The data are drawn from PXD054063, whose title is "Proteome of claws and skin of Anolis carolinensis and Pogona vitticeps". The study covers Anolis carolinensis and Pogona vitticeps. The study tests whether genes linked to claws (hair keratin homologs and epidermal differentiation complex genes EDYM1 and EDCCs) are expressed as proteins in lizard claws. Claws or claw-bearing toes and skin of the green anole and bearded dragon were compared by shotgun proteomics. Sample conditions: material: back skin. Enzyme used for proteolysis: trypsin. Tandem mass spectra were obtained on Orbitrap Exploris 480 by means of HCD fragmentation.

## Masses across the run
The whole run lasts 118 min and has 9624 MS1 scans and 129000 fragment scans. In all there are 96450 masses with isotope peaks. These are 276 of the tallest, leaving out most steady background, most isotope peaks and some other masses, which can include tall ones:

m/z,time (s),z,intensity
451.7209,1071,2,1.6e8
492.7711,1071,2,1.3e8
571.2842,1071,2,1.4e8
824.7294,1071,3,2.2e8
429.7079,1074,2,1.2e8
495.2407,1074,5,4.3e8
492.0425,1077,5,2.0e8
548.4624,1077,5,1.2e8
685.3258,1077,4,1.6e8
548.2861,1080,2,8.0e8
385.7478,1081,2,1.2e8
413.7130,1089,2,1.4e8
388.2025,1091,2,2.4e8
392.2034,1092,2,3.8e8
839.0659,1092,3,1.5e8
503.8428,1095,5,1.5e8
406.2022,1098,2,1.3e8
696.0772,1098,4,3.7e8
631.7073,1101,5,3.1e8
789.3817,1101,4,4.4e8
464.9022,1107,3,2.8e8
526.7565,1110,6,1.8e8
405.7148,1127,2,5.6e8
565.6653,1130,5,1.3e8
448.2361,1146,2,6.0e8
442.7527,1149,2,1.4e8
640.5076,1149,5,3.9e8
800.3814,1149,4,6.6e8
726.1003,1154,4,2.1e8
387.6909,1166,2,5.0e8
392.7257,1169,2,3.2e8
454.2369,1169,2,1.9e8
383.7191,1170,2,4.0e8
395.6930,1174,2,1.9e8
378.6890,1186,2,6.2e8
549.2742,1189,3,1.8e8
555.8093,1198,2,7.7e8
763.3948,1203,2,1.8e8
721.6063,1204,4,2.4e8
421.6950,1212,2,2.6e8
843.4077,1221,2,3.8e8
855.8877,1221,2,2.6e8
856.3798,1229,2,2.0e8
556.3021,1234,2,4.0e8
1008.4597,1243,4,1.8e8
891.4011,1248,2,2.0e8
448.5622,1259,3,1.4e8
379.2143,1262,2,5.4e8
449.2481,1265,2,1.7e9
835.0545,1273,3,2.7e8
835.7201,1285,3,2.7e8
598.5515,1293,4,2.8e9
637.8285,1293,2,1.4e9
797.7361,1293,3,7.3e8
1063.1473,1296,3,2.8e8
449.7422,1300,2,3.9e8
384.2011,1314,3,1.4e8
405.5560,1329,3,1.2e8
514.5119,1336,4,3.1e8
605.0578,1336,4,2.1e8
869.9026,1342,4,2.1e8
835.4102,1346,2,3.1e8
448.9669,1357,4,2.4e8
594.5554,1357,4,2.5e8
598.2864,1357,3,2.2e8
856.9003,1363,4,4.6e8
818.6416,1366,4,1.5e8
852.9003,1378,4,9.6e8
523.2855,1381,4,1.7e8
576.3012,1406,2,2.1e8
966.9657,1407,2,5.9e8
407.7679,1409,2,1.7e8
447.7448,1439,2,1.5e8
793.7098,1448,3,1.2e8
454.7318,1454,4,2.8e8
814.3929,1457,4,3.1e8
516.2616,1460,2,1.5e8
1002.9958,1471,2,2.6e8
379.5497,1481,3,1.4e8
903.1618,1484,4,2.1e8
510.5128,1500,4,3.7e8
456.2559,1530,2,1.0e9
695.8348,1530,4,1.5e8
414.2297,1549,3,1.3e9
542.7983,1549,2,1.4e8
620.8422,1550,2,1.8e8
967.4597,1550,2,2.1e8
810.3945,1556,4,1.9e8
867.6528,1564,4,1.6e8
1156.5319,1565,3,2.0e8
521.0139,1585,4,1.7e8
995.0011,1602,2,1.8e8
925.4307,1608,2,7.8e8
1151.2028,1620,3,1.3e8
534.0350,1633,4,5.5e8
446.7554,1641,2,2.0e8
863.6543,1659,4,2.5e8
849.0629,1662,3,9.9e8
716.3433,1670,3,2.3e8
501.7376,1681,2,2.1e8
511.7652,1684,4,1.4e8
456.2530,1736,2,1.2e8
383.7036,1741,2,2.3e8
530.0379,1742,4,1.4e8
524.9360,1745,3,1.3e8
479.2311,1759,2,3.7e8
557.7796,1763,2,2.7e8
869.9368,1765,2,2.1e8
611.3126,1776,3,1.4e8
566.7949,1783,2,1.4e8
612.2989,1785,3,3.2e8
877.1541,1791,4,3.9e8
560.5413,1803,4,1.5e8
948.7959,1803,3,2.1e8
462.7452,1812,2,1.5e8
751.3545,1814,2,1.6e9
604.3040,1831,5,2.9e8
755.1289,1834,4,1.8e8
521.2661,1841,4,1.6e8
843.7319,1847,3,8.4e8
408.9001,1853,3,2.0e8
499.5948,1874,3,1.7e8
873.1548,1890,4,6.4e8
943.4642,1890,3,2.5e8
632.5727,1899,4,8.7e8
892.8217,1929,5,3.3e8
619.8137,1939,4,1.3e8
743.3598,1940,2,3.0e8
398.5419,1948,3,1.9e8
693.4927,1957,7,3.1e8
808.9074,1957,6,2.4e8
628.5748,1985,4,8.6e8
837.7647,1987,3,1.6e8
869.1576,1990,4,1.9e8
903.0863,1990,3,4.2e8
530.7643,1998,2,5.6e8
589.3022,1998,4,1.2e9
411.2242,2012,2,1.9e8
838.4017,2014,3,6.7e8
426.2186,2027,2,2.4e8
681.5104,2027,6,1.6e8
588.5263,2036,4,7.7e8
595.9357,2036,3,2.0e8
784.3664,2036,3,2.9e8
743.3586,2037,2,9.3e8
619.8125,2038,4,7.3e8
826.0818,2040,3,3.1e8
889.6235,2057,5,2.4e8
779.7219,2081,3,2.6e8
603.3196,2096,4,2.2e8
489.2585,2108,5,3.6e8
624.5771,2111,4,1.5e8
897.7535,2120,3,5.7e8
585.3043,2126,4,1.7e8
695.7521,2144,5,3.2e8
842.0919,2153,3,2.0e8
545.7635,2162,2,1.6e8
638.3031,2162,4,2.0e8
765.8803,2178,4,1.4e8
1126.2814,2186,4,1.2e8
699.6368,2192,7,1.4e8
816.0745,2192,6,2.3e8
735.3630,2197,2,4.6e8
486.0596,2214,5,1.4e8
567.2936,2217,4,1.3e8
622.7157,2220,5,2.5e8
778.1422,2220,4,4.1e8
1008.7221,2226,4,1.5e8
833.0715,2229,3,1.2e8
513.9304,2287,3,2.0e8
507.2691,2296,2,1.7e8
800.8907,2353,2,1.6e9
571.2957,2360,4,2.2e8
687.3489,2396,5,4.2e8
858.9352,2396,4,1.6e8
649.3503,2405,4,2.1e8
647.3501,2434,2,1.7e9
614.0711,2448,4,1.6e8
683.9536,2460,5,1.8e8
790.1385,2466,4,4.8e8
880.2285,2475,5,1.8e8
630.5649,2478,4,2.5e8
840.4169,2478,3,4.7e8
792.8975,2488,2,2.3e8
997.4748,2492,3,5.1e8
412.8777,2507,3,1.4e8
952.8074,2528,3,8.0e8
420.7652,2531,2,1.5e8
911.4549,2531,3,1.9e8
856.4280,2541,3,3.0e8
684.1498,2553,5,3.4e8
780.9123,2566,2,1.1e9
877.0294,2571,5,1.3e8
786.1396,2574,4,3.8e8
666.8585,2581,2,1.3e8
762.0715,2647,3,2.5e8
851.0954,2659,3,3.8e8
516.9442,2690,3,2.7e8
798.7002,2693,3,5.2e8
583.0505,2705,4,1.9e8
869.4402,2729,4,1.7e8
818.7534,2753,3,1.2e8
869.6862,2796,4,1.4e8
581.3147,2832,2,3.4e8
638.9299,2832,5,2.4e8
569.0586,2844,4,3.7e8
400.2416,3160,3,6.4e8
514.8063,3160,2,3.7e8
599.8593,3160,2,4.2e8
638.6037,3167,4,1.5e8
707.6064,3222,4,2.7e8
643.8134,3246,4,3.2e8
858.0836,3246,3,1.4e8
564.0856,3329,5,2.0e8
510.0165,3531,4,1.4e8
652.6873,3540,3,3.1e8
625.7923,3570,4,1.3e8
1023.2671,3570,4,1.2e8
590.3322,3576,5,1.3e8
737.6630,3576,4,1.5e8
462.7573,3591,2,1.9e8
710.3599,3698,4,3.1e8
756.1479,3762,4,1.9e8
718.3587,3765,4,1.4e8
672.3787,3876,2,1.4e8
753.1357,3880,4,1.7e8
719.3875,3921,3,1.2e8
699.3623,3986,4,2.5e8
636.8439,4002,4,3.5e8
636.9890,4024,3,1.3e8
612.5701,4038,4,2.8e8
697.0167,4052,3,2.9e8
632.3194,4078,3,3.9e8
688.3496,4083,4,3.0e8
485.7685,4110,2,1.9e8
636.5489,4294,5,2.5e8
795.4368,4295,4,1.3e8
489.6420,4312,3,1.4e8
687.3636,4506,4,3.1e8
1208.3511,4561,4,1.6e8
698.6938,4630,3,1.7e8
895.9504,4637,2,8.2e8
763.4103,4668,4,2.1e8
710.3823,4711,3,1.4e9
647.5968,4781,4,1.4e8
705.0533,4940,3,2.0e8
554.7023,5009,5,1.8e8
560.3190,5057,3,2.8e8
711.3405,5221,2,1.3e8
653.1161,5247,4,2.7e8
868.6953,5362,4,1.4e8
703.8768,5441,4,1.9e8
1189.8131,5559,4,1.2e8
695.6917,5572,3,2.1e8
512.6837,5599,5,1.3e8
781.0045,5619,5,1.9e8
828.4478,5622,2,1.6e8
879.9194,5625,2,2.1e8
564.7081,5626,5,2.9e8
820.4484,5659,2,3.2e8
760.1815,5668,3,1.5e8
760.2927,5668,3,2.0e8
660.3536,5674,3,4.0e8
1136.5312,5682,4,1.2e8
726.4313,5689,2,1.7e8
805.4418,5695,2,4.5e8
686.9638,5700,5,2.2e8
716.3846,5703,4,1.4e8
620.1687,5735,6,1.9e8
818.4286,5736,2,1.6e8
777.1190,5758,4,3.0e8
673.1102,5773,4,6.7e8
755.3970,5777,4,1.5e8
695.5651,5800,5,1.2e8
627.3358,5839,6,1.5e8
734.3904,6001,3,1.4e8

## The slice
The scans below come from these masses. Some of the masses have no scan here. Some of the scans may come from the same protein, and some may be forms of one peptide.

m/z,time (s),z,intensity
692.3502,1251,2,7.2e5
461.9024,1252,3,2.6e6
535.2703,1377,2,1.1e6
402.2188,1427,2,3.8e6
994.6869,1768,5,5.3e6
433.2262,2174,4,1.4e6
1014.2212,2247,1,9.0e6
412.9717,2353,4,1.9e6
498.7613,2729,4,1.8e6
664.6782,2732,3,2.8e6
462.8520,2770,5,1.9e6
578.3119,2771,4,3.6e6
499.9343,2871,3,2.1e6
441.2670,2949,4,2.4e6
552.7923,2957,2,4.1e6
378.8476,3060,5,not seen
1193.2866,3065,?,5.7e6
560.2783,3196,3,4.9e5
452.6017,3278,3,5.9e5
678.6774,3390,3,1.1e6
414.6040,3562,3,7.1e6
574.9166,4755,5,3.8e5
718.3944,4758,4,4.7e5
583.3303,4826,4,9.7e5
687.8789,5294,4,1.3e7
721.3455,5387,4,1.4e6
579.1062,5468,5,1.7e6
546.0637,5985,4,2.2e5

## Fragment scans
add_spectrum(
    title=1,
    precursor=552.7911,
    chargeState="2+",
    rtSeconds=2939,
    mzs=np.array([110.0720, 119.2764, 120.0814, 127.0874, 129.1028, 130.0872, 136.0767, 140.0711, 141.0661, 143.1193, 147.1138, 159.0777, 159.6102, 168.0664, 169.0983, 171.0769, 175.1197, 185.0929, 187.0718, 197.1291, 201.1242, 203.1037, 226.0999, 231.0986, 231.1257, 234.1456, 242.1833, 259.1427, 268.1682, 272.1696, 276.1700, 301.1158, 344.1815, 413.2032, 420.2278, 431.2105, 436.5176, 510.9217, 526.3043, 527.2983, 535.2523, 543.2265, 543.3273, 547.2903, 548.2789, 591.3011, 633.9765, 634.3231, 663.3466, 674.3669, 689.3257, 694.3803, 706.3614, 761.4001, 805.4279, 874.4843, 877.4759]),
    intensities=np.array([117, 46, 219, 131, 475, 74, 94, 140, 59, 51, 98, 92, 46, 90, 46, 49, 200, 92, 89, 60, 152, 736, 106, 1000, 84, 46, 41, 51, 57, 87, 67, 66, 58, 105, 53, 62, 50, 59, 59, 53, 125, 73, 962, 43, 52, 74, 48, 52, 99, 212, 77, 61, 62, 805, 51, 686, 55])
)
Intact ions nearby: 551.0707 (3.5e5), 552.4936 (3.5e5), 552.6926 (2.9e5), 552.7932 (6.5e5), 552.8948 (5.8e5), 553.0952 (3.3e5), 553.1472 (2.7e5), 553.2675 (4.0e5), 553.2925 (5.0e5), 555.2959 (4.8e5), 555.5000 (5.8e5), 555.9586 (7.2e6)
Ion assignments:
ion	m/z
y1+ +R	175.1197
y2+ +T	276.1700
y5+ +PAV	543.3273
y5++	272.1696
y6+ +M	674.3669
y7+ +S	761.4001
y8+ +L	874.4843
b2+ +TE	231.0986
b3+ +L	344.1815
b4+ +S	431.2105
y2-NH3+	259.1427
y5-NH3+	526.3043
b4-H2O+	413.2032
a2+	203.1037
internal PA	169.0983
internal LS	201.1242
internal PAV	268.1682
Putative IDs:
* TELSMPAVTR - 0.99

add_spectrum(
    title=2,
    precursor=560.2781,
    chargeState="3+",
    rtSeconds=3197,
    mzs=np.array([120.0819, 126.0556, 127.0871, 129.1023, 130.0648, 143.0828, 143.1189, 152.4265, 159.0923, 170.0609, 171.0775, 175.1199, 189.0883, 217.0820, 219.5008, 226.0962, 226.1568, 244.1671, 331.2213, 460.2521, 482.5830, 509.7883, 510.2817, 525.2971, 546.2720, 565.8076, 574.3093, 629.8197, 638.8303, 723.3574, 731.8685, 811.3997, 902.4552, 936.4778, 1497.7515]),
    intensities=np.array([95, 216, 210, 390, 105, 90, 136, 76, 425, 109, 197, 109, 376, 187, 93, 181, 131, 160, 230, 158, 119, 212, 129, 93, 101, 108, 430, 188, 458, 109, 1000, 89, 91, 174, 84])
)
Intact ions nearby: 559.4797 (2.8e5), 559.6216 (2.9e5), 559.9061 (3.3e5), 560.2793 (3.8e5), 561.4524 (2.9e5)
Ion assignments:
ion	m/z
y1+ +R	175.1199
y2+ +R	331.2213
y8++	460.2521
y9++ +V	509.7883
y10++ +E	574.3093
y11++ +E	638.8303
y12++ +W	731.8685
b2+ +SE	217.0820
y11-H2O++	629.8197
y12-NH3++	723.3574
a2+	189.0883
immonium W	159.0923
Putative IDs:
* SEWEEVSSTVVDRR - 0.99

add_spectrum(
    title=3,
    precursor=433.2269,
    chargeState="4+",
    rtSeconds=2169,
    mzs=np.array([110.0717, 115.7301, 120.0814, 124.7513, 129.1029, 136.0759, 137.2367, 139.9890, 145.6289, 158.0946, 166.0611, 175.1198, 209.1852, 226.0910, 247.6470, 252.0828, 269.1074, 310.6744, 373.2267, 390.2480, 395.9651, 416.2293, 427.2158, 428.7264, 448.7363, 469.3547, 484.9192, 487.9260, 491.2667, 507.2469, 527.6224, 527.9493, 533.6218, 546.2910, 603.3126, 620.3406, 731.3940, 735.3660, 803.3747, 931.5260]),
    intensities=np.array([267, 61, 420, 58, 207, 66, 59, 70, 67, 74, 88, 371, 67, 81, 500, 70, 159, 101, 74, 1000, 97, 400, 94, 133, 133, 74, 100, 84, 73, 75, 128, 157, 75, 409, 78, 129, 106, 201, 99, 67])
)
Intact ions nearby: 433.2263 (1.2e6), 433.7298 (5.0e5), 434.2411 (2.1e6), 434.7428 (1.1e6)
Ion assignments:
ion	m/z
y3+ +RSK	390.2480
y5+ +TE	620.3406
y5++	310.6744
y6+ +D	735.3660
y12++	731.3940
y12+++	487.9260
y13+++ +H	533.6218
b2+ +MH	269.1074
b7++	448.7363
y1-H2O+	129.1029
y3-NH3+	373.2267
y5-NH3+	603.3126
p-H2O++++	428.7264
immonium H	110.0717
Putative IDs:
* MHTWRLAVDTERSK - 0.90

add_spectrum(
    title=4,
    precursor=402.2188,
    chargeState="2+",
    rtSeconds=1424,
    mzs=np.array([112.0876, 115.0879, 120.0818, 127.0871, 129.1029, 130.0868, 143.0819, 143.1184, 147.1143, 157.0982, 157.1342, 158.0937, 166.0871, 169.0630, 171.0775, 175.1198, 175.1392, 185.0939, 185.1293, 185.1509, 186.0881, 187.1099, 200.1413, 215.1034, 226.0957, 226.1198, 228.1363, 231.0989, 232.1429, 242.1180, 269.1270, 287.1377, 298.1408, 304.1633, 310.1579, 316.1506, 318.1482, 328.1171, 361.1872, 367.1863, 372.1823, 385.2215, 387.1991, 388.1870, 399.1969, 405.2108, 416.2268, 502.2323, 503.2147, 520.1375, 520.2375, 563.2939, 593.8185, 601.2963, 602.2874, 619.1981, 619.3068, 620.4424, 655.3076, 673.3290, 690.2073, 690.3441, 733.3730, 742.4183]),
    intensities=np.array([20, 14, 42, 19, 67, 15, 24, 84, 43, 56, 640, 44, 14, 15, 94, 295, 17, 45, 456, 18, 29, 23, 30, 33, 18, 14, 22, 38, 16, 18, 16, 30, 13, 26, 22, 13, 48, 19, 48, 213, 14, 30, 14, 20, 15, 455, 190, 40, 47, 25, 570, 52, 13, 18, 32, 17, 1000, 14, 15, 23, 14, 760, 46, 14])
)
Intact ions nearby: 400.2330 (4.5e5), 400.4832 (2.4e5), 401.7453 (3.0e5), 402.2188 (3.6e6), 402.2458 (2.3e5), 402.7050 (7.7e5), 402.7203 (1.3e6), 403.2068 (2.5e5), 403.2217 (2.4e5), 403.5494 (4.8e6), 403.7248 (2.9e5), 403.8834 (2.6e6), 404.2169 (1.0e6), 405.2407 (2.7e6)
Ion assignments:
ion	m/z
y1+ +R	175.1198
y2+ +E	304.1633
y3+ +T	405.2108
y4+ +D	520.2375
y5+ +V	619.3068
y5++	310.1579
y6+ +A	690.3441
b2+ +LA	185.1293
y1-NH3+	158.0937
y2-NH3+	287.1377
y3-H2O+	387.1991
y3-NH3+	388.1870
y4-H2O+	502.2323
y4-NH3+	503.2147
y5-H2O+	601.2963
a2+	157.1342
internal VD-CO	187.1099
internal VD	215.1034
internal TE	231.0989
internal VDT-H2O	298.1408
internal VDT	316.1506
immonium R-NH3	112.0876
Putative IDs:
* LAVDTER - 0.99

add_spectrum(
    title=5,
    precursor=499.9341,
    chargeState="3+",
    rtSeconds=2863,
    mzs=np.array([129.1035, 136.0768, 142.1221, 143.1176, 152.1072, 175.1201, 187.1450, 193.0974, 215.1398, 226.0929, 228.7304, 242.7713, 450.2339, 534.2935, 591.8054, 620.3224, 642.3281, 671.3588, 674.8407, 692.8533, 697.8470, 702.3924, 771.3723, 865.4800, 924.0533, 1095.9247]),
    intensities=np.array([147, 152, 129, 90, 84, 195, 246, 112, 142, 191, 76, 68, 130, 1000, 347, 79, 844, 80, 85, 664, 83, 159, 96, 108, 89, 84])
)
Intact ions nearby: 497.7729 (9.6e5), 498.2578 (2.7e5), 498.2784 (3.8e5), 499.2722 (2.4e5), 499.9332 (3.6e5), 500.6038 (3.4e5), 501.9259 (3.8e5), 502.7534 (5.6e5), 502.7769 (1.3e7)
Ion assignments:
ion	m/z
y1+ +R	175.1201
y8++	534.2935
y9++ +D	591.8054
y10++ +T	642.3281
y11++ +T	692.8533
b2+ +LT	215.1398
a2+	187.1450
immonium Y	136.0768
Putative IDs:
* LTTDGQYQFRIR - 0.90

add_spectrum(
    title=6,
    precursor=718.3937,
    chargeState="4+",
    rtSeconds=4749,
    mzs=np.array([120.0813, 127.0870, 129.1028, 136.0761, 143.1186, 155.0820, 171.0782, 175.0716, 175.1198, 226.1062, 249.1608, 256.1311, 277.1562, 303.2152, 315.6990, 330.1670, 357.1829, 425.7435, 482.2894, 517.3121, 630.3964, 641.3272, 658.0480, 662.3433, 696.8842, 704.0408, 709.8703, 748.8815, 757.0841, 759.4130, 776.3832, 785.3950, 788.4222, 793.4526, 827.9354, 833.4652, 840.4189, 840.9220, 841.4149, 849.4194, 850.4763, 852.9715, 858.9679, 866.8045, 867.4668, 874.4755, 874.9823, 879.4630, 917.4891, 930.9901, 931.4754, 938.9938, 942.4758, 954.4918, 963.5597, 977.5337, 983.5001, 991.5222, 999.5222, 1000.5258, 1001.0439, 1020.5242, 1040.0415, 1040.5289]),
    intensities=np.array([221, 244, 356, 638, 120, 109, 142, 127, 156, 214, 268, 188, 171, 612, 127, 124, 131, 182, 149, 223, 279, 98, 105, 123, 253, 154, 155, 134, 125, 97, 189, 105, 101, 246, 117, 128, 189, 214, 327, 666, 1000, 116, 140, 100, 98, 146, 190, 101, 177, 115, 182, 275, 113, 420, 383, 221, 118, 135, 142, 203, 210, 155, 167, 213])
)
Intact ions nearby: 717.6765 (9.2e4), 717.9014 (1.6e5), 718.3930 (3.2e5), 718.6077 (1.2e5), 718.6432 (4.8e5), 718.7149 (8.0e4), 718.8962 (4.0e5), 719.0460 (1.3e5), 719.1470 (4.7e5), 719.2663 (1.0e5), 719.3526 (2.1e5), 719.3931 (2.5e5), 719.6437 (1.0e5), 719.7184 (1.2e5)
Ion assignments:
ion	m/z
y1+ +R	175.1198
y2+ +K	303.2152
y4+ +VD	517.3121
y5+ +I	630.3964
y5++	315.6990
y6+ +Y	793.4526
y7+ +G	850.4763
y7++	425.7435
y8+ +I	963.5597
y8++	482.2894
y18++	977.5337
b2+ +SS	175.0716
b8+	917.4891
b13++	748.8815
b16++ +GGS	849.4194
b18++ +PI	954.4918
y7-NH3+	833.4652
b3-H2O+	256.1311
b4-H2O+	357.1829
b16-H2O++	840.4189
internal YI-CO	249.1608
internal YI	277.1562
internal TLD	330.1670
immonium Y	136.0761
b16-H2O++ 13C	840.9220
Putative IDs:
* SSVTLDWKPPRNDGGSPIIGYIVDKR - 0.90

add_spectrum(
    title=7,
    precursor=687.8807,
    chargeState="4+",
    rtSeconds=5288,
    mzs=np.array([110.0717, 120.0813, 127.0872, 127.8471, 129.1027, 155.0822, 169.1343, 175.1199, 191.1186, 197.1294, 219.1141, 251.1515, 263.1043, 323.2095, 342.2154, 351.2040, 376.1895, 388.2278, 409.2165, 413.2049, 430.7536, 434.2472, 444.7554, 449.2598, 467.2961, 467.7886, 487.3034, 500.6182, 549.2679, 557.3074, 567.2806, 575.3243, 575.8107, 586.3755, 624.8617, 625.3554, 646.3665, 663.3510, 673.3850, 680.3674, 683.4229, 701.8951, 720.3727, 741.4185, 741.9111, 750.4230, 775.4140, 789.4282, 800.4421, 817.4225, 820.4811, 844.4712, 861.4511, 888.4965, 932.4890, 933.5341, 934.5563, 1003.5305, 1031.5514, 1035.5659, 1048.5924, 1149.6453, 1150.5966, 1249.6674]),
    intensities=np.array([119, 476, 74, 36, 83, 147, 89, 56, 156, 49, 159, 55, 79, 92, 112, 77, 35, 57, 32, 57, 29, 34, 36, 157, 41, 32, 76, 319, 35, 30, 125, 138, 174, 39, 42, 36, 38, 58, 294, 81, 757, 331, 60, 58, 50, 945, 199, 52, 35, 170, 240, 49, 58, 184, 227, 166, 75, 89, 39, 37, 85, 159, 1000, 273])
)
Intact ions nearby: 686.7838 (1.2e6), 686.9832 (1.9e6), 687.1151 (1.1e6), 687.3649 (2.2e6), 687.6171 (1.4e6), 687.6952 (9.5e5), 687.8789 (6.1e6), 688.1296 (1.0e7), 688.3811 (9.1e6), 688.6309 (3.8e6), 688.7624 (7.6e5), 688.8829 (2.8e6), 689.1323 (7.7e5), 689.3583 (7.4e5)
Ion assignments:
ion	m/z
y1+ +R	175.1199
y3+ +VN	388.2278
y4+ +V	487.3034
y5+ +V	586.3755
y6+ +P	683.4229
y6++	342.2154
y7+ +H	820.4811
y9+ +DL	1048.5924
y10+ +T	1149.6453
y10++	575.3243
y11++ +V	624.8617
y12++ +P	673.3850
y12+++	449.2598
y13++ +G	701.8951
y14++ +P	750.4230
y14+++	500.6182
b2+ +FA	219.1141
b6+	646.3665
b7+ +E	775.4140
b8+ +I	888.4965
b8++	444.7554
b9+ +F	1035.5659
b10+ +D	1150.5966
b11+ +V	1249.6674
b15++	800.4421
y14-H2O++	741.4185
y14-NH3++	741.9111
b10-NH3++	567.2806
a2+	191.1186
internal PG-CO	127.0872
internal PG	155.0822
internal VP-CO	169.1343
internal VP	197.1294
internal LH	251.1515
internal FD	263.1043
internal VPGP	351.2040
internal IFD	376.1895
internal PVTD	413.2049
internal PVTDLH	663.3510
immonium H	110.0717
immonium F	120.0813
Putative IDs:
* FAATRVEIFDVPGPVTDLHPVVVNR - 0.99

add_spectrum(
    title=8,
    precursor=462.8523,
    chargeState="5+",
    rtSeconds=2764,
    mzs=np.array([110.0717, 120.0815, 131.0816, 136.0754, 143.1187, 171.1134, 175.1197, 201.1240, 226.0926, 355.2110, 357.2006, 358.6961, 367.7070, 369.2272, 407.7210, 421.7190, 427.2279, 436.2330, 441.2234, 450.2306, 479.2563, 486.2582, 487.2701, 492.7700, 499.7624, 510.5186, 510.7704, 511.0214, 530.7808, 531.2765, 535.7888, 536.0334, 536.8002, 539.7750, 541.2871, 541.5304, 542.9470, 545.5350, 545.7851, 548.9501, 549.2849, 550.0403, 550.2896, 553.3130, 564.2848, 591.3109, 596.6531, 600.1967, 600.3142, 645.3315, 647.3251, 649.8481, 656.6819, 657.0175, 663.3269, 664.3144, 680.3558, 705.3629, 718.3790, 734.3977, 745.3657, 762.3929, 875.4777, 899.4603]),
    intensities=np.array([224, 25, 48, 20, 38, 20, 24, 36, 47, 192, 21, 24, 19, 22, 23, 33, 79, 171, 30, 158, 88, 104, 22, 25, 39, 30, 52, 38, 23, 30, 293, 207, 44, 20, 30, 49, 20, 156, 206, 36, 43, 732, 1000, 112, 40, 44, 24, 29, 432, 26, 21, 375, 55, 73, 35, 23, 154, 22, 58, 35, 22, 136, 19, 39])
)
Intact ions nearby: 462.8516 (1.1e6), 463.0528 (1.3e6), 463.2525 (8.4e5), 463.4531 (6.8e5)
Ion assignments:
ion	m/z
y1+ +R	175.1197
y3+ +PP	369.2272
y5+ +PS	553.3130
y6++ +R	355.2110
y8++ +FD	486.2582
y9++ +V	535.7888
y10++ +E	600.3142
y11++ +V	649.8481
y12++ +H	718.3790
y12+++	479.2563
y14+++ +NV	550.2896
y16+++ +YR	656.6819
b2+ +LG	171.1134
b8+	875.4777
b18+++	680.3558
y10-H2O++	591.3109
a2+	143.1187
immonium H	110.0717
immonium F	120.0815
immonium Y	136.0754
y16+++ 13C	657.0175
Putative IDs:
* LGTAYRNVHVEVFDRPSPPR - 0.99

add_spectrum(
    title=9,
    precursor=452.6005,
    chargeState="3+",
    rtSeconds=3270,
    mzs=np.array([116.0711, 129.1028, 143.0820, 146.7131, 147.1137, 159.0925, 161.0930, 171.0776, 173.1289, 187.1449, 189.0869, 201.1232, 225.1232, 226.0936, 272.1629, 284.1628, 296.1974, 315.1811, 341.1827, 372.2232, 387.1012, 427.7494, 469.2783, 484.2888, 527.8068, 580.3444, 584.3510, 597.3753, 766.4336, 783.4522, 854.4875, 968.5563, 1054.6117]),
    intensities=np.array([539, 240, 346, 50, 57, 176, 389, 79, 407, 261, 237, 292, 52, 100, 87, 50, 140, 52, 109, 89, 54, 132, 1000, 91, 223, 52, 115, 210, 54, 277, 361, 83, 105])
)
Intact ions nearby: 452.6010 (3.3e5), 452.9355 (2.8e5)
Ion assignments:
ion	m/z
y1+ +K	147.1137
y3+ +PQ	372.2232
y4+ +P	469.2783
y5+ +K	597.3753
y6+ +W	783.4522
y7+ +A	854.4875
y7++	427.7494
y8++ +L	484.2888
y9+ +S	1054.6117
y9++	527.8068
y10++ +I	584.3510
b2+ +ST	189.0869
y1-H2O+	129.1028
y5-NH3+	580.3444
y6-NH3+	766.4336
b2-H2O+	171.0776
b3-H2O+	284.1628
a2+	161.0930
internal IS-CO	173.1289
internal IS	201.1232
internal SLA	272.1629
internal WK	315.1811
immonium W	159.0925
Putative IDs:
* STISLAWKPPQK - 0.90

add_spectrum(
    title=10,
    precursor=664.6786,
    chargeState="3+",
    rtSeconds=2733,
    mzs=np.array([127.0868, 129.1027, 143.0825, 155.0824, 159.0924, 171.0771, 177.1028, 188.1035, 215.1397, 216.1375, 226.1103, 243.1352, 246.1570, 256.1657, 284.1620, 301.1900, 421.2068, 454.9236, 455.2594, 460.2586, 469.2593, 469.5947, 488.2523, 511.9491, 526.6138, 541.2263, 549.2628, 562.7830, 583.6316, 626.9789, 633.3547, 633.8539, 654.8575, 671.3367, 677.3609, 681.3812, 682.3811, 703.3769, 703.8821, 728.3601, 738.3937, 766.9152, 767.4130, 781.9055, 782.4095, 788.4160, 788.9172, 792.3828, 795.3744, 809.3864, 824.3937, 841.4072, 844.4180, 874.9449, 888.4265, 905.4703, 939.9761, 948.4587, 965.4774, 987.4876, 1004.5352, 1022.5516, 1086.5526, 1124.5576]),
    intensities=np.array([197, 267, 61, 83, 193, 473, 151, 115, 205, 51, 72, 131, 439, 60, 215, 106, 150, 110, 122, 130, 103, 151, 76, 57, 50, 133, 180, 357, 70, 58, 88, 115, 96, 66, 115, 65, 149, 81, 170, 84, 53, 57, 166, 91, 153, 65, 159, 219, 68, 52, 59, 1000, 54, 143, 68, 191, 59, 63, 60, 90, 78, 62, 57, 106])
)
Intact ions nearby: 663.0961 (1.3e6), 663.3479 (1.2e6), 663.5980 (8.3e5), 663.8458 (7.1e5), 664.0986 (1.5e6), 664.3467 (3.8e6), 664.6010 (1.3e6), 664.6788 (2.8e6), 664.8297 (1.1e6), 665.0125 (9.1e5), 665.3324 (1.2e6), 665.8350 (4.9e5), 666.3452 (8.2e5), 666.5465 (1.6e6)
Ion assignments:
ion	m/z
y2+ +AR	246.1570
y5+ +STD	549.2628
y6+ +K	677.3609
y7+ +D	792.3828
y8+ +I	905.4703
y9+ +V	1004.5352
y13++	738.3937
y14++ +S	781.9055
y15++ +W	874.9449
y15+++	583.6316
b2+ +IE	243.1352
b7+	888.4265
b8+ +V	987.4876
b9+ +V	1086.5526
a2+	215.1397
immonium W	159.0924
y14++ 13C	782.4095
Putative IDs:
* IEWSKDEVVIDKSTDAR via the M+1 peak - 0.99

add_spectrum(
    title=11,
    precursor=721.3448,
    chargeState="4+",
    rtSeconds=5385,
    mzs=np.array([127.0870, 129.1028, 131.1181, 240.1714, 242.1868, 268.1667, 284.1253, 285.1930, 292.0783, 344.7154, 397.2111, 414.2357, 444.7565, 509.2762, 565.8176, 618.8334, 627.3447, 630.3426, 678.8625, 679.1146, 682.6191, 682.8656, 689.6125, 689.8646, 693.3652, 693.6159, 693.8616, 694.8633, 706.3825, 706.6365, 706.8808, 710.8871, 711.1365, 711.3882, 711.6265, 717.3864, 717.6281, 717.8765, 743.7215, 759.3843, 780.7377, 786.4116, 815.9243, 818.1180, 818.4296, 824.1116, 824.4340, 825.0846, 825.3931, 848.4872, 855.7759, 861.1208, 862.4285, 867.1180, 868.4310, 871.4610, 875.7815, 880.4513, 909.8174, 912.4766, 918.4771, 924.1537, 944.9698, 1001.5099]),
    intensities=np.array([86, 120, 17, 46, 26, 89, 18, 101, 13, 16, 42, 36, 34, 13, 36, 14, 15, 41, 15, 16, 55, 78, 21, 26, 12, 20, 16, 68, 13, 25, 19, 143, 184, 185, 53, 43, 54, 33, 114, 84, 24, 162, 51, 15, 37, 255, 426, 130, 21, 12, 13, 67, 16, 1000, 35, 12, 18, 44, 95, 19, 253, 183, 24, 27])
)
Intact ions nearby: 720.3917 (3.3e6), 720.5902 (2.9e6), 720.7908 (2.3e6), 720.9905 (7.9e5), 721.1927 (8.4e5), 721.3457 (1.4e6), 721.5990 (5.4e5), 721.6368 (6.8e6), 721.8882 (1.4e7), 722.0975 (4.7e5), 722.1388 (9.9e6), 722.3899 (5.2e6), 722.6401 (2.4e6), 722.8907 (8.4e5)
Ion assignments:
ion	m/z
y7+	848.4872
y13++	689.8646
b2+ +MC(cam)	292.0783
y1-H2O+	129.1028
Putative IDs:
* MC(cam)LLNWDDPKDDGGSDLTGFIVERK via the M+1 peak - 0.25
* MC(cam)LLN(deam)WDDPKDDGGSDLTGFIVERK - 0.10

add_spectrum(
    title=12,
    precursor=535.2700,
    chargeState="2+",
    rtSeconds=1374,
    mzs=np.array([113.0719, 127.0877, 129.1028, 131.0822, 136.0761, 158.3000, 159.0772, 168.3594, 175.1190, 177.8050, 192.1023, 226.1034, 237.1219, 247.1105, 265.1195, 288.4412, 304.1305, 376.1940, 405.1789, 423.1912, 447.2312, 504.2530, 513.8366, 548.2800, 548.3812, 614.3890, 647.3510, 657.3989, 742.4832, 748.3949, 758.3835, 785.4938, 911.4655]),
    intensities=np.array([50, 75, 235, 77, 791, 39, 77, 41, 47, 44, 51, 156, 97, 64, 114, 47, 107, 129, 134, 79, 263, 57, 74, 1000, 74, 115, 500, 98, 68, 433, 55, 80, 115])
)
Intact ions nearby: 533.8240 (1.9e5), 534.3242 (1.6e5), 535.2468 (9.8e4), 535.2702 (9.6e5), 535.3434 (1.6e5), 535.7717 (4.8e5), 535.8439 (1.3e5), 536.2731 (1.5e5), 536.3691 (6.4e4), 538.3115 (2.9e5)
Ion assignments:
ion	m/z
y1+ +R	175.1190
y3+ +SN	376.1940
y4+ +A	447.2312
y5+ +T	548.2800
y6+ +V	647.3510
y7+ +T	748.3949
y8+ +Y	911.4655
b2+ +GT	159.0772
b4+ +YT	423.1912
b3-H2O+	304.1305
b4-H2O+	405.1789
b5-H2O+	504.2530
a2+	131.0822
internal TY-CO	237.1219
internal TY-H2O	247.1105
internal TY	265.1195
immonium Y	136.0761
Putative IDs:
* GTYTVTASNR - 0.99

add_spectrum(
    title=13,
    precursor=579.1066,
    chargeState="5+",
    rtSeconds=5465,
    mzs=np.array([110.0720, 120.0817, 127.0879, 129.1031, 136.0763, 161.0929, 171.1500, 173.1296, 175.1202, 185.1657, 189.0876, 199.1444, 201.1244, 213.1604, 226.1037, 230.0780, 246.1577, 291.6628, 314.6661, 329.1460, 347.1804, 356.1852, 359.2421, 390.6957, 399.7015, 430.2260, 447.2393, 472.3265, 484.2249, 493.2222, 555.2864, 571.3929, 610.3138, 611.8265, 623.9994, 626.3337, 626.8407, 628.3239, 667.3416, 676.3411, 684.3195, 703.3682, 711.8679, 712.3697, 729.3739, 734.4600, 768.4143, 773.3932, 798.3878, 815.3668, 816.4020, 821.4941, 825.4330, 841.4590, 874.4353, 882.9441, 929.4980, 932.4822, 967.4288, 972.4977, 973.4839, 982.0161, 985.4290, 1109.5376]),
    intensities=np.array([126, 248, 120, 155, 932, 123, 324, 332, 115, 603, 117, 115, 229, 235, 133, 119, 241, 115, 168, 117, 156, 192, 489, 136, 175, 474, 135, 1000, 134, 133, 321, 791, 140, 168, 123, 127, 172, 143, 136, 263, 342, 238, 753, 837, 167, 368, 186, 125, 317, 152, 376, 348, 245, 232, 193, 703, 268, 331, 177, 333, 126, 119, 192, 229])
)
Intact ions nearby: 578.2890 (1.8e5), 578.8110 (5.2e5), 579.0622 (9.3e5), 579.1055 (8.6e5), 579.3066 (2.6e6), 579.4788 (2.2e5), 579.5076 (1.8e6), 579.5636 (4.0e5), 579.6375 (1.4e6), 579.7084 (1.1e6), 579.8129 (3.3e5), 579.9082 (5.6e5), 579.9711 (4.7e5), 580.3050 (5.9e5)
Ion assignments:
ion	m/z
y6+	841.4590
y7+ +M	972.4977
y8+ +H	1109.5376
y8++	555.2864
y9++ +L	611.8265
y10++ +E	676.3411
y11++ +A	711.8679
y12++ +L	768.4143
y13++ +N	825.4330
y14++ +D	882.9441
y15++ +V	932.4822
y16++ +V	982.0161
b3+ +RLC(cam)	430.2260
b5+ +PT	628.3239
b5++	314.6661
b6+ +T	729.3739
b7+ +S	816.4020
b8+ +L	929.4980
y1-H2O+	129.1031
y10-H2O++	667.3416
y14-NH3++	874.4353
y16-NH3++	973.4839
b2-NH3++	127.0879
b5-H2O+	610.3138
b6-H2O++	356.1852
b7-H2O+	798.3878
b7-H2O++	399.7015
internal TS-CO	161.0929
internal VV-CO	171.1500
internal SL-CO	173.1296
internal LV-CO	185.1657
internal TS	189.0876
internal VV	199.1444
internal SL	201.1244
internal LV	213.1604
internal DN	230.0780
internal VDN	329.1460
immonium H	110.0720
immonium F	120.0817
immonium Y	136.0763
y11++ 13C	712.3697
Putative IDs:
* RLC(cam)PTTSLVVDNLAELHMYEFRVK - 0.99

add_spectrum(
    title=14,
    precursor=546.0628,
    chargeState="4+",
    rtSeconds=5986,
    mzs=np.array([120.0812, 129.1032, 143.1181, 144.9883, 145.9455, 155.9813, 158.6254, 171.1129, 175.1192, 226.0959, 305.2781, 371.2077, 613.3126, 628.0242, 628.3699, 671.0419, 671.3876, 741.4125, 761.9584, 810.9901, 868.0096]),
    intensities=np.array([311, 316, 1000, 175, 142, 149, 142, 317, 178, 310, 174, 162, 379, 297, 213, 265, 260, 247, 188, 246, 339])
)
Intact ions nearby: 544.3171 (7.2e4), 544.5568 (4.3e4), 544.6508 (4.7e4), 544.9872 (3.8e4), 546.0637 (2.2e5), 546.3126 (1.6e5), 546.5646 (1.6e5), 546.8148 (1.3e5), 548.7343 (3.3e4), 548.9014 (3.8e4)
Ion assignments:
ion	m/z
y1+ +R	175.1192
y4+ +YQF	613.3126
y5+ +K	741.4125
y5++	371.2077
y13++	810.9901
y14++ +N	868.0096
y15+++ +F	628.0242
y16+++ +E	671.0419
b2+ +GL	171.1129
b12++	671.3876
a2+	143.1181
immonium F	120.0812
Putative IDs:
* GLEFNVLRLIEGVKYQFR - 0.90

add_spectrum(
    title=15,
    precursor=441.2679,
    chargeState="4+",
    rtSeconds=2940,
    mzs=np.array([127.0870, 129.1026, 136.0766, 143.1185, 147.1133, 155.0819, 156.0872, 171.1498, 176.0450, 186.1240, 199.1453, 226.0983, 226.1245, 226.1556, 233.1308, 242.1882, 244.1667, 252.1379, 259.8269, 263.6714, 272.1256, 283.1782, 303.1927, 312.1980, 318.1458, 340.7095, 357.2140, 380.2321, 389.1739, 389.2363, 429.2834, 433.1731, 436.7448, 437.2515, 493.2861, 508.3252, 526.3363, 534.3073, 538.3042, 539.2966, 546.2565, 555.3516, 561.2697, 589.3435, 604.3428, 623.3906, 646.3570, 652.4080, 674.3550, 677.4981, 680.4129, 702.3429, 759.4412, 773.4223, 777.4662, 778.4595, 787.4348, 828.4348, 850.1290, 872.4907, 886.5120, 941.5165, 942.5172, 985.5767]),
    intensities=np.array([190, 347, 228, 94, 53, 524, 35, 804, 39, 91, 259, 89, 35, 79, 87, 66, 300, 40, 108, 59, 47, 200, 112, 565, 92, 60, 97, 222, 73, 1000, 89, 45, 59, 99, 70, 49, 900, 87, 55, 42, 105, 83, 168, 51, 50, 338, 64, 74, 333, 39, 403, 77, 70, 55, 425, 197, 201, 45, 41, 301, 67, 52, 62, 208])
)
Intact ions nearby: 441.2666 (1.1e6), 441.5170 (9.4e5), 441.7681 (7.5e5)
Ion assignments:
ion	m/z
y1+ +K	147.1133
y2+ +P	244.1667
y4+ +GK	429.2834
y5+ +P	526.3363
y5++	263.6714
y6+ +P	623.3906
y6++	312.1980
y7+ +G	680.4129
y7++	340.7095
y8+ +P	777.4662
y8++	389.2363
y8+++	259.8269
y12++	604.3428
b2+ +VV	199.1453
b5+ +IKD	555.3516
b6+ +P	652.4080
b8+ +YG	872.4907
b8++	436.7448
b9+ +L	985.5767
b9++	493.2861
y1-H2O+	129.1026
y2-H2O+	226.1556
a2+	171.1498
internal PG-CO	127.0870
internal PG	155.0819
internal GK	186.1240
internal IK	242.1882
internal PGK	283.1782
internal PYG	318.1458
internal IKD	357.2140
internal PPGK	380.2321
internal DPYG	433.1731
internal PGPPGK	534.3073
immonium Y	136.0766
internal PG 13C	156.0872
Putative IDs:
* VVIKDPYGLPGPPGKPK - 0.90

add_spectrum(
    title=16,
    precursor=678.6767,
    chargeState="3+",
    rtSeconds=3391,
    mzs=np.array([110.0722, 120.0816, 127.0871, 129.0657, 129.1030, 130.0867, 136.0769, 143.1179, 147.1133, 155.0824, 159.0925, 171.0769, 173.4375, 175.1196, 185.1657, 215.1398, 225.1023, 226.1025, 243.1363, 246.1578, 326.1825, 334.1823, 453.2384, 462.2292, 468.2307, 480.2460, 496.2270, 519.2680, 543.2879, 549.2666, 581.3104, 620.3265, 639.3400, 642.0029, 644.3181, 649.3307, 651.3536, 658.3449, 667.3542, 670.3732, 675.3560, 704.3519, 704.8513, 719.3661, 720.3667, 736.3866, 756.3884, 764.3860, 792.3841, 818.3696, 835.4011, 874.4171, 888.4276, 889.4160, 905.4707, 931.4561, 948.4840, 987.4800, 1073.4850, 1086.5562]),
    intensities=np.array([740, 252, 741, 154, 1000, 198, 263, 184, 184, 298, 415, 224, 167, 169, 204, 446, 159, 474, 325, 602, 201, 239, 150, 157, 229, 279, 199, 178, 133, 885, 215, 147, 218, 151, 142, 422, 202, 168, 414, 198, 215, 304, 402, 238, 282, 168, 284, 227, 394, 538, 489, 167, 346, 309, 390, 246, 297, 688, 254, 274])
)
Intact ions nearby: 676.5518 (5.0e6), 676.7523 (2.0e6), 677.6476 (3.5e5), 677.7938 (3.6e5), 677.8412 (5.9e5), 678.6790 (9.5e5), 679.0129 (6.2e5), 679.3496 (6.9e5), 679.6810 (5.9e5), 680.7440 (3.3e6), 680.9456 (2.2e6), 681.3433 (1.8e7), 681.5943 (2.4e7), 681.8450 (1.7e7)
Ion assignments:
ion	m/z
y1+ +R	175.1196
y2+ +A	246.1578
y4+ +TD	462.2292
y5+ +S	549.2666
y6+ +K(carb)	720.3667
y7+ +D	835.4011
y8+ +I	948.4840
b2+ +IE	243.1363
b7+	888.4276
b8+ +V	987.4800
b9+ +V	1086.5562
y7-NH3+	818.3696
y8-NH3+	931.4561
b11-NH3++	649.3307
a2+	215.1398
immonium W	159.0925
Putative IDs:
* IEWSKDEVVIDK(carb)STDAR - 0.90

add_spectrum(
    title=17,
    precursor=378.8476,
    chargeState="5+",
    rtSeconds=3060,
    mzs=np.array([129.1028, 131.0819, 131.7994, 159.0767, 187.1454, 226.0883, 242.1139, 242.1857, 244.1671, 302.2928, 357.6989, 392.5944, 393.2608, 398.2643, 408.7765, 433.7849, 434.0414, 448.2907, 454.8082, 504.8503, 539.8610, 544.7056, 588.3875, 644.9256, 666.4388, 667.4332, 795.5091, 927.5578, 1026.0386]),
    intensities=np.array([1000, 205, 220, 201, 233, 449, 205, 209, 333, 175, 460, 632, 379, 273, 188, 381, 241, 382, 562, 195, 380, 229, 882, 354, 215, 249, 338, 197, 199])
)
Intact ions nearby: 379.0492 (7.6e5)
Ion assignments:
ion	m/z
y2+ +PK	244.1671
y6+	667.4332
y7++ +K	398.2643
y8++ +I	454.8082
y10++ +AV	539.8610
y11++ +P	588.3875
y11+++	392.5944
y12++ +I	644.9256
b2+ +TG	159.0767
y1-H2O+	129.1028
b3-H2O+	242.1139
a2+	131.0819
internal IK	242.1857
Putative IDs:
* TGTTIKIPAVIKGRPIPK - 0.90

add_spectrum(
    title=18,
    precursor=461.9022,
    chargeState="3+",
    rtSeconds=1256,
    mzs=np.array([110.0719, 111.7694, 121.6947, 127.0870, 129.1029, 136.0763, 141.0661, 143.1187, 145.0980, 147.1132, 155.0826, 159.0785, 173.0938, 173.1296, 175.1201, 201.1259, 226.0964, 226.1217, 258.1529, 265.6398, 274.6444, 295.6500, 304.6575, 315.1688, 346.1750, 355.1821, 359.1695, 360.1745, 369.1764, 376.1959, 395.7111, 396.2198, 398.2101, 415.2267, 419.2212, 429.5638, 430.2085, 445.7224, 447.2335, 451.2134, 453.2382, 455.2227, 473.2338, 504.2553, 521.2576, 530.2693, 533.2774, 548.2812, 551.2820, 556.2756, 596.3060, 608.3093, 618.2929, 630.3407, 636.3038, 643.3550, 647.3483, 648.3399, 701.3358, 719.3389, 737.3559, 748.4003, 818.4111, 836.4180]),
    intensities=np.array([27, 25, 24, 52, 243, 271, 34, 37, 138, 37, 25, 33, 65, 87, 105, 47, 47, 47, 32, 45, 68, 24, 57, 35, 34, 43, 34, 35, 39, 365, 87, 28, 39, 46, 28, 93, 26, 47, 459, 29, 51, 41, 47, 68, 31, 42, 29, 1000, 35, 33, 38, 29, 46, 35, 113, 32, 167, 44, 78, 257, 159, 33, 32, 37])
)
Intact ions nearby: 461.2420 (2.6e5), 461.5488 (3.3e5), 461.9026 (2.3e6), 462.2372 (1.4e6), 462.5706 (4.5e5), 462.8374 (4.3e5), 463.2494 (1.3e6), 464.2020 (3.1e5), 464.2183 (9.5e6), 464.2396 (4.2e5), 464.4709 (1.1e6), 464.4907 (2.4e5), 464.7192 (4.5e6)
Relative to scan 12, the neutral mass is about 314.16 Da heavier. Shared peaks include that scan's y1+, y3+, y4+, y5+, y6+ and y7+. Moved by the same mass: scan 12's b2+ to 473.2338 (b5+ here), b4+ to 737.3559 (b7+ here).
Ion assignments:
ion	m/z
y1+ +R	175.1201
y3+ +SN	376.1959
y4+ +A	447.2335
y5+ +T	548.2812
y5++	274.6444
y6+ +V	647.3483
y7+ +T	748.4003
b3+ +ADK	315.1688
b5+ +GT	473.2338
b6+ +Y	636.3038
b7+ +T	737.3559
b7++	369.1764
b8+ +V	836.4180
y3-NH3+	359.1695
y4-NH3+	430.2085
y5-H2O+	530.2693
y5-H2O++	265.6398
b5-H2O+	455.2227
b6-H2O+	618.2929
b7-H2O+	719.3389
b7-H2O++	360.1745
b8-H2O+	818.4111
a2+	159.0785
a6+	608.3093
internal TA-CO	145.0980
internal TA-H2O	155.0826
internal TA	173.0938
internal TV-CO	173.1296
internal TV	201.1259
immonium Y	136.0763
Putative IDs:
* ADKGTYTVTASNR - 0.99

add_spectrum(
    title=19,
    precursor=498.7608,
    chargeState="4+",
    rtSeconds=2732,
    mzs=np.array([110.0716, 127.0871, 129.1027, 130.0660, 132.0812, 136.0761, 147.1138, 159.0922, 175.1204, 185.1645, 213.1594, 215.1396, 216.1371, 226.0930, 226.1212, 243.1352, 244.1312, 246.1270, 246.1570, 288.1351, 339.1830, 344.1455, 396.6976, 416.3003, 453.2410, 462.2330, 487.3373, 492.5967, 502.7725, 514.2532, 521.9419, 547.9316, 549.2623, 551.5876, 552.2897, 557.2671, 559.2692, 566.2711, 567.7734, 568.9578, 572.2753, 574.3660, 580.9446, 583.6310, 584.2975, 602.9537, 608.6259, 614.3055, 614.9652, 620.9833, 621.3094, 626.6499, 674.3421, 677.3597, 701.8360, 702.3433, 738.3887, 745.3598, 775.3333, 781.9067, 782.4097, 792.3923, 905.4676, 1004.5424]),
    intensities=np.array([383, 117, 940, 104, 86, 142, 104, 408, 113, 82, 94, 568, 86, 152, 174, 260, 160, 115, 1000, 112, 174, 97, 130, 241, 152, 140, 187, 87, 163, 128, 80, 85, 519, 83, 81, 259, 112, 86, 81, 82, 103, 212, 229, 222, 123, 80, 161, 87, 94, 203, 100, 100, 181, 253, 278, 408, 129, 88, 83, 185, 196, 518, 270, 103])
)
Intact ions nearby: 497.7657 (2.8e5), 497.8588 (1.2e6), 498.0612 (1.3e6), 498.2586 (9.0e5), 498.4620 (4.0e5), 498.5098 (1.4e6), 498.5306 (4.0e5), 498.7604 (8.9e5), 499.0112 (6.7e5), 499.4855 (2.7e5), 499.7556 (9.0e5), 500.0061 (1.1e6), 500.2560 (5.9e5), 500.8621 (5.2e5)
Ion assignments:
ion	m/z
y1+ +R	175.1204
y2+ +A	246.1570
y4+ +TD	462.2330
y5+ +S	549.2623
y6+ +K	677.3597
y6++	339.1830
y7+ +D	792.3923
y7++	396.6976
y8+ +I	905.4676
y8++	453.2410
y9+ +V	1004.5424
y9++	502.7725
y12++ +DEV	674.3421
y13++ +K	738.3887
y13+++	492.5967
y14++ +S	781.9067
y15+++ +W	583.6310
y16+++ +E	626.6499
b2+ +IE	243.1352
a2+	215.1396
internal VI-CO	185.1645
internal VI	213.1594
internal SK	216.1371
internal KD	244.1312
internal DEV	344.1455
immonium W	159.0922
y14++ 13C	782.4097
Putative IDs:
* IEWSKDEVVIDKSTDAR via the M+1 peak - 0.99

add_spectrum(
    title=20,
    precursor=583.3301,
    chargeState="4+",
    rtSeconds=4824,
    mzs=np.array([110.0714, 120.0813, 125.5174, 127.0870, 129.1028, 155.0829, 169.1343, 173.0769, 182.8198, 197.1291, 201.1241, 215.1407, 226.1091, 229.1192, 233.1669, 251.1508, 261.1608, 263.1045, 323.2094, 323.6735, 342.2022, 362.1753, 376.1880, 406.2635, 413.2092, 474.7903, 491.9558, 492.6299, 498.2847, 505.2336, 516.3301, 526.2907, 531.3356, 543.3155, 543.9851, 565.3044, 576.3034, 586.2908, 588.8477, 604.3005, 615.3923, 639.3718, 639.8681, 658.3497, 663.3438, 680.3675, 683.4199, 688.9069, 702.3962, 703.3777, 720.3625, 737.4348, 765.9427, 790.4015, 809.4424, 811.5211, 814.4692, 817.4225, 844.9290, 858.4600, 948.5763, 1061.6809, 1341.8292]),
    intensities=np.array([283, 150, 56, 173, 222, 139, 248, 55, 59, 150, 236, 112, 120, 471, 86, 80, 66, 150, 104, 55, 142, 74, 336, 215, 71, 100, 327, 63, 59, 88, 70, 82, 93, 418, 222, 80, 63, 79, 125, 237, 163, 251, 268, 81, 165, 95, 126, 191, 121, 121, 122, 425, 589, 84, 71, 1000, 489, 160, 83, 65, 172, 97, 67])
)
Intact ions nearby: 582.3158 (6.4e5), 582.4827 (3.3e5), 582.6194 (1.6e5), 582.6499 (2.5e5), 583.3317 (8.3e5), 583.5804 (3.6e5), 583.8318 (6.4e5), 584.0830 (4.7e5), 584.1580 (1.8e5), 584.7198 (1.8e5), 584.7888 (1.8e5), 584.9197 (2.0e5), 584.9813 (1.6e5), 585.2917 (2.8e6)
Ion assignments:
ion	m/z
y4+	516.3301
y5+ +V	615.3923
y7+ +PV	811.5211
y7++	406.2635
y8+ +H	948.5763
y8++	474.7903
y9++ +L	531.3356
y10++ +D	588.8477
y11++ +T	639.3718
y12++ +V	688.9069
y13++ +P	737.4348
y13+++	491.9558
y14++ +G	765.9427
y15++ +P	814.4692
y15+++	543.3155
b2+ +VE	229.1192
b3+ +I	342.2022
b5+ +FD	604.3005
b6+ +V	703.3777
b16++	858.4600
y1-H2O+	129.1028
b5-H2O+	586.2908
a2+	201.1241
a5+	576.3034
internal PG-CO	127.0870
internal PG	155.0829
internal VP-CO	169.1343
internal VP	197.1291
internal IF-CO	233.1669
internal LH	251.1508
internal IF	261.1608
internal FD	263.1045
internal FDV	362.1753
internal IFD	376.1880
internal EIFD	505.2336
internal PVTDL	526.2907
internal PVTDLH	663.3438
immonium H	110.0714
immonium F	120.0813
y11++ 13C	639.8681
Putative IDs:
* VEIFDVPGPVTDLHPVVVNRK - 0.99

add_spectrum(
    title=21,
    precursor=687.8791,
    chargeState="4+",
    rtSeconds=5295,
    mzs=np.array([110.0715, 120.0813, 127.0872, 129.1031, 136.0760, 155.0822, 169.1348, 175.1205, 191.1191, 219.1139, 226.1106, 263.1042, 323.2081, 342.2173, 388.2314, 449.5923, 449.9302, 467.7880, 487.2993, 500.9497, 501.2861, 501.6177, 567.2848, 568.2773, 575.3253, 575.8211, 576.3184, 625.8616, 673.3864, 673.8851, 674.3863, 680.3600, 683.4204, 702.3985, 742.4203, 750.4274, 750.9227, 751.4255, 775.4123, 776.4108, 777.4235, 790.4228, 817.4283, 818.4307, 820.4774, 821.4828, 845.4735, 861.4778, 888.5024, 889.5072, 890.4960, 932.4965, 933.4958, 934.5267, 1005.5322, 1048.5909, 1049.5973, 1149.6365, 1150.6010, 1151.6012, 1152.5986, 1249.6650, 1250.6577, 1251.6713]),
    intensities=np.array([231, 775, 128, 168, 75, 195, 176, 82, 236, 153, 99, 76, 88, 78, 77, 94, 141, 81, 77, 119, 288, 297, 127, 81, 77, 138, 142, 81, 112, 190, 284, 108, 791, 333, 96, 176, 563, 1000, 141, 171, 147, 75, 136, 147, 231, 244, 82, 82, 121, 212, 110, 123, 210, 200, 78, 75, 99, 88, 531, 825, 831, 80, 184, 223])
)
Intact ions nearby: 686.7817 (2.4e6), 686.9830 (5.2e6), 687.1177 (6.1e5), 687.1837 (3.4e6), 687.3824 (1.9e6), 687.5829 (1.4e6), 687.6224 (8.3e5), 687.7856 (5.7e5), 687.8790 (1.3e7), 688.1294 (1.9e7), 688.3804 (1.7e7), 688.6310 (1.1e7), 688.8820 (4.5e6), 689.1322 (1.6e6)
Same precursor as scan 7 and at about the same time. Recurring here: scan 7's y6+, y6++, y7+, y9+, y10+, y10++, y12++ and y14++.
Ion assignments:
ion	m/z
y1+ +R	175.1205
y3+ +VN	388.2314
y4+ +V	487.2993
y6+ +PV	683.4204
y6++	342.2173
y7+ +H	820.4774
y9+ +DL	1048.5909
y10+ +T	1149.6365
y10++	575.3253
y12++ +PV	673.3864
y14++ +PG	750.4274
b2+ +FA	219.1139
b7+	775.4123
b8+ +I	888.5024
b10+ +FD	1150.6010
b11+ +V	1249.6650
b10-NH3++	567.2848
a2+	191.1191
immonium H	110.0715
immonium F	120.0813
y7+ 13C	821.4828
y9+ 13C	1049.5973
Putative IDs:
* FAATRVEIFDVPGPVTDLHPVVVNR - 0.99

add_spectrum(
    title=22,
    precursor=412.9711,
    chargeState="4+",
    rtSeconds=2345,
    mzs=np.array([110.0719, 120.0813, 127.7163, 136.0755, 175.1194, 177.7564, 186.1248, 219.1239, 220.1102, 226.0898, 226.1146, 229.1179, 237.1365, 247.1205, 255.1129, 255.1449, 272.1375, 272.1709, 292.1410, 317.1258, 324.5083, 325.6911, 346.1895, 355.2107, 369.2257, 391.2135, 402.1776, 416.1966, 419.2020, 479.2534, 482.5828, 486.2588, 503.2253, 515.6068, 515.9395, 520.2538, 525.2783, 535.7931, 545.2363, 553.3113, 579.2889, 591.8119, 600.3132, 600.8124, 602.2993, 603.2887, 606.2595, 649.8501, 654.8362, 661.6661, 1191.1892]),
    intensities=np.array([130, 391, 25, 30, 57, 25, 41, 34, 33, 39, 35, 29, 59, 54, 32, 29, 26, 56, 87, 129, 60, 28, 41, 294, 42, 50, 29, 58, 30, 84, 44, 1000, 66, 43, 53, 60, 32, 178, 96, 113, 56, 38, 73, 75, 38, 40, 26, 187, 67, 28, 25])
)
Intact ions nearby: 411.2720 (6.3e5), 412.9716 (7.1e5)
Relative to scan 8, this peptide measures about 661.37 Da lighter. Shared peaks include scan 8's y3+, y5+, y6++, y8++, y9++, y10++, y11++ and y12+++.
Ion assignments:
ion	m/z
y1+ +R	175.1194
y2+ +P	272.1709
y3+ +P	369.2257
y5+ +PS	553.3113
y6++ +R	355.2107
y8++ +FD	486.2588
y8+++	324.5083
y9++ +V	535.7931
y10++ +E	600.3132
y11++ +V	649.8501
y12+++ +H	479.2534
b5+	579.2889
y2-NH3+	255.1449
a2+	186.1248
internal VE	229.1179
internal VH	237.1365
internal DR	272.1375
internal FDR	419.2020
immonium H	110.0719
immonium F	120.0813
y10++ 13C	600.8124
Putative IDs:
* NVHVEVFDRPSPPR - 0.99

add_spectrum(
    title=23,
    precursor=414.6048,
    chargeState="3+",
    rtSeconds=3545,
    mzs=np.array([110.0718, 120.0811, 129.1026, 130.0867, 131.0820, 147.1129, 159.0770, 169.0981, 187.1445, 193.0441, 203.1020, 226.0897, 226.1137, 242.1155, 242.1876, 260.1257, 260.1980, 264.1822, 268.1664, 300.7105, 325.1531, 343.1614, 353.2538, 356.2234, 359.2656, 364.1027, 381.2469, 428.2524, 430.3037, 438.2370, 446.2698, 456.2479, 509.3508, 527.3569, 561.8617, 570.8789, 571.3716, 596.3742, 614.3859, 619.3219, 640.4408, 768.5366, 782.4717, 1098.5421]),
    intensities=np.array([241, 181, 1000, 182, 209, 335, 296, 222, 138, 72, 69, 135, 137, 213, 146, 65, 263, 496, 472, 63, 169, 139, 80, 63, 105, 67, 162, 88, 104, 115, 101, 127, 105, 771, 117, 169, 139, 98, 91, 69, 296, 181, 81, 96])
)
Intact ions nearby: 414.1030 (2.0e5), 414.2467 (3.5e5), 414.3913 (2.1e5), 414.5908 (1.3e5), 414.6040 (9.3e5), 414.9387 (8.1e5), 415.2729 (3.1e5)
Ion assignments:
ion	m/z
y1+ +K	147.1129
y2+ +I	260.1980
y3+ +V	359.2656
y4+ +A	430.3037
y5+ +P	527.3569
y5++	264.1822
y6+ +I	640.4408
y7+ +K	768.5366
y11++	570.8789
b2+ +TG	159.0770
b3+ +T	260.1257
y1-H2O+	129.1026
y1-NH3+	130.0867
y2-H2O+	242.1876
b3-H2O+	242.1155
b4-H2O+	343.1614
b5-H2O+	456.2479
a2+	131.0820
internal PA	169.0981
internal TT	203.1020
internal PAV	268.1664
Putative IDs:
* TGTTIKIPAVIK - 0.90

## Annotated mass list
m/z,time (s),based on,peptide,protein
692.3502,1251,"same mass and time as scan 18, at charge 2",ADKGTYTVTASNR,TTN
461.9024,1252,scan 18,ADKGTYTVTASNR,TTN
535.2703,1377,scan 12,GTYTVTASNR,TTN
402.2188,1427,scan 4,LAVDTER,TTN
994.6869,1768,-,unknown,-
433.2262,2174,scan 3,MHTWRLAVDTERSK,TTN
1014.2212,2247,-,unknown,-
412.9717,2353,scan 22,NVHVEVFDRPSPPR,TTN
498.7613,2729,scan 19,IEWSKDEVVIDKSTDAR via the M+1 peak,TTN
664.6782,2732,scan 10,IEWSKDEVVIDKSTDAR via the M+1 peak,TTN
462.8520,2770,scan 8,LGTAYRNVHVEVFDRPSPPR,TTN
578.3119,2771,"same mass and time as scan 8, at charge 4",LGTAYRNVHVEVFDRPSPPR,TTN
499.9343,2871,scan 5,LTTDGQYQFRIR,TTN
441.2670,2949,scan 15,VVIKDPYGLPGPPGKPK,TTN
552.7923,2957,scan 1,TELSMPAVTR,TTN
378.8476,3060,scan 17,TGTTIKIPAVIKGRPIPK,TTN
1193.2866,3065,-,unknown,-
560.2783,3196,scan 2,SEWEEVSSTVVDRR,TTN
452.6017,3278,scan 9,STISLAWKPPQK,TTN
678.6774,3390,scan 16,IEWSKDEVVIDK(carb)STDAR,TTN
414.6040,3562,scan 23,TGTTIKIPAVIK,TTN
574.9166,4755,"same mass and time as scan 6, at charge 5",SSVTLDWKPPRNDGGSPIIGYIVDKR,TTN
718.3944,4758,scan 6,SSVTLDWKPPRNDGGSPIIGYIVDKR,TTN
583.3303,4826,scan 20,VEIFDVPGPVTDLHPVVVNRK,TTN
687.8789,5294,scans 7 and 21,FAATRVEIFDVPGPVTDLHPVVVNR,TTN
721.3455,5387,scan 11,MC(cam)LLNWDDPKDDGGSDLTGFIVERK via the M+1 peak (only a guess),"TTN, if the peptide is right"
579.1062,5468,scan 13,RLC(cam)PTTSLVVDNLAELHMYEFRVK,TTN
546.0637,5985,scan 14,GLEFNVLRLIEGVKYQFR,TTN

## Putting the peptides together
- Scans 1, 2, 3, 4, 5, 6, 7, 8, 9, 10, 12, 13, 14, 15, 16, 17, 18, 19, 20, 21, 22 and 23: 19 peptides of Titin (TTN, A0ABM5EUM0). These scans cover residues 17262-17287, 17316-17329, 17385-17410, 17423-17446, 17506-17522, 17536-17578, 17620-17633, 17639-17650, 17666-17682, 17736-17753, 17795-17806 and 17900-17917 of its 35318 residues. Scan 11 may belong here too.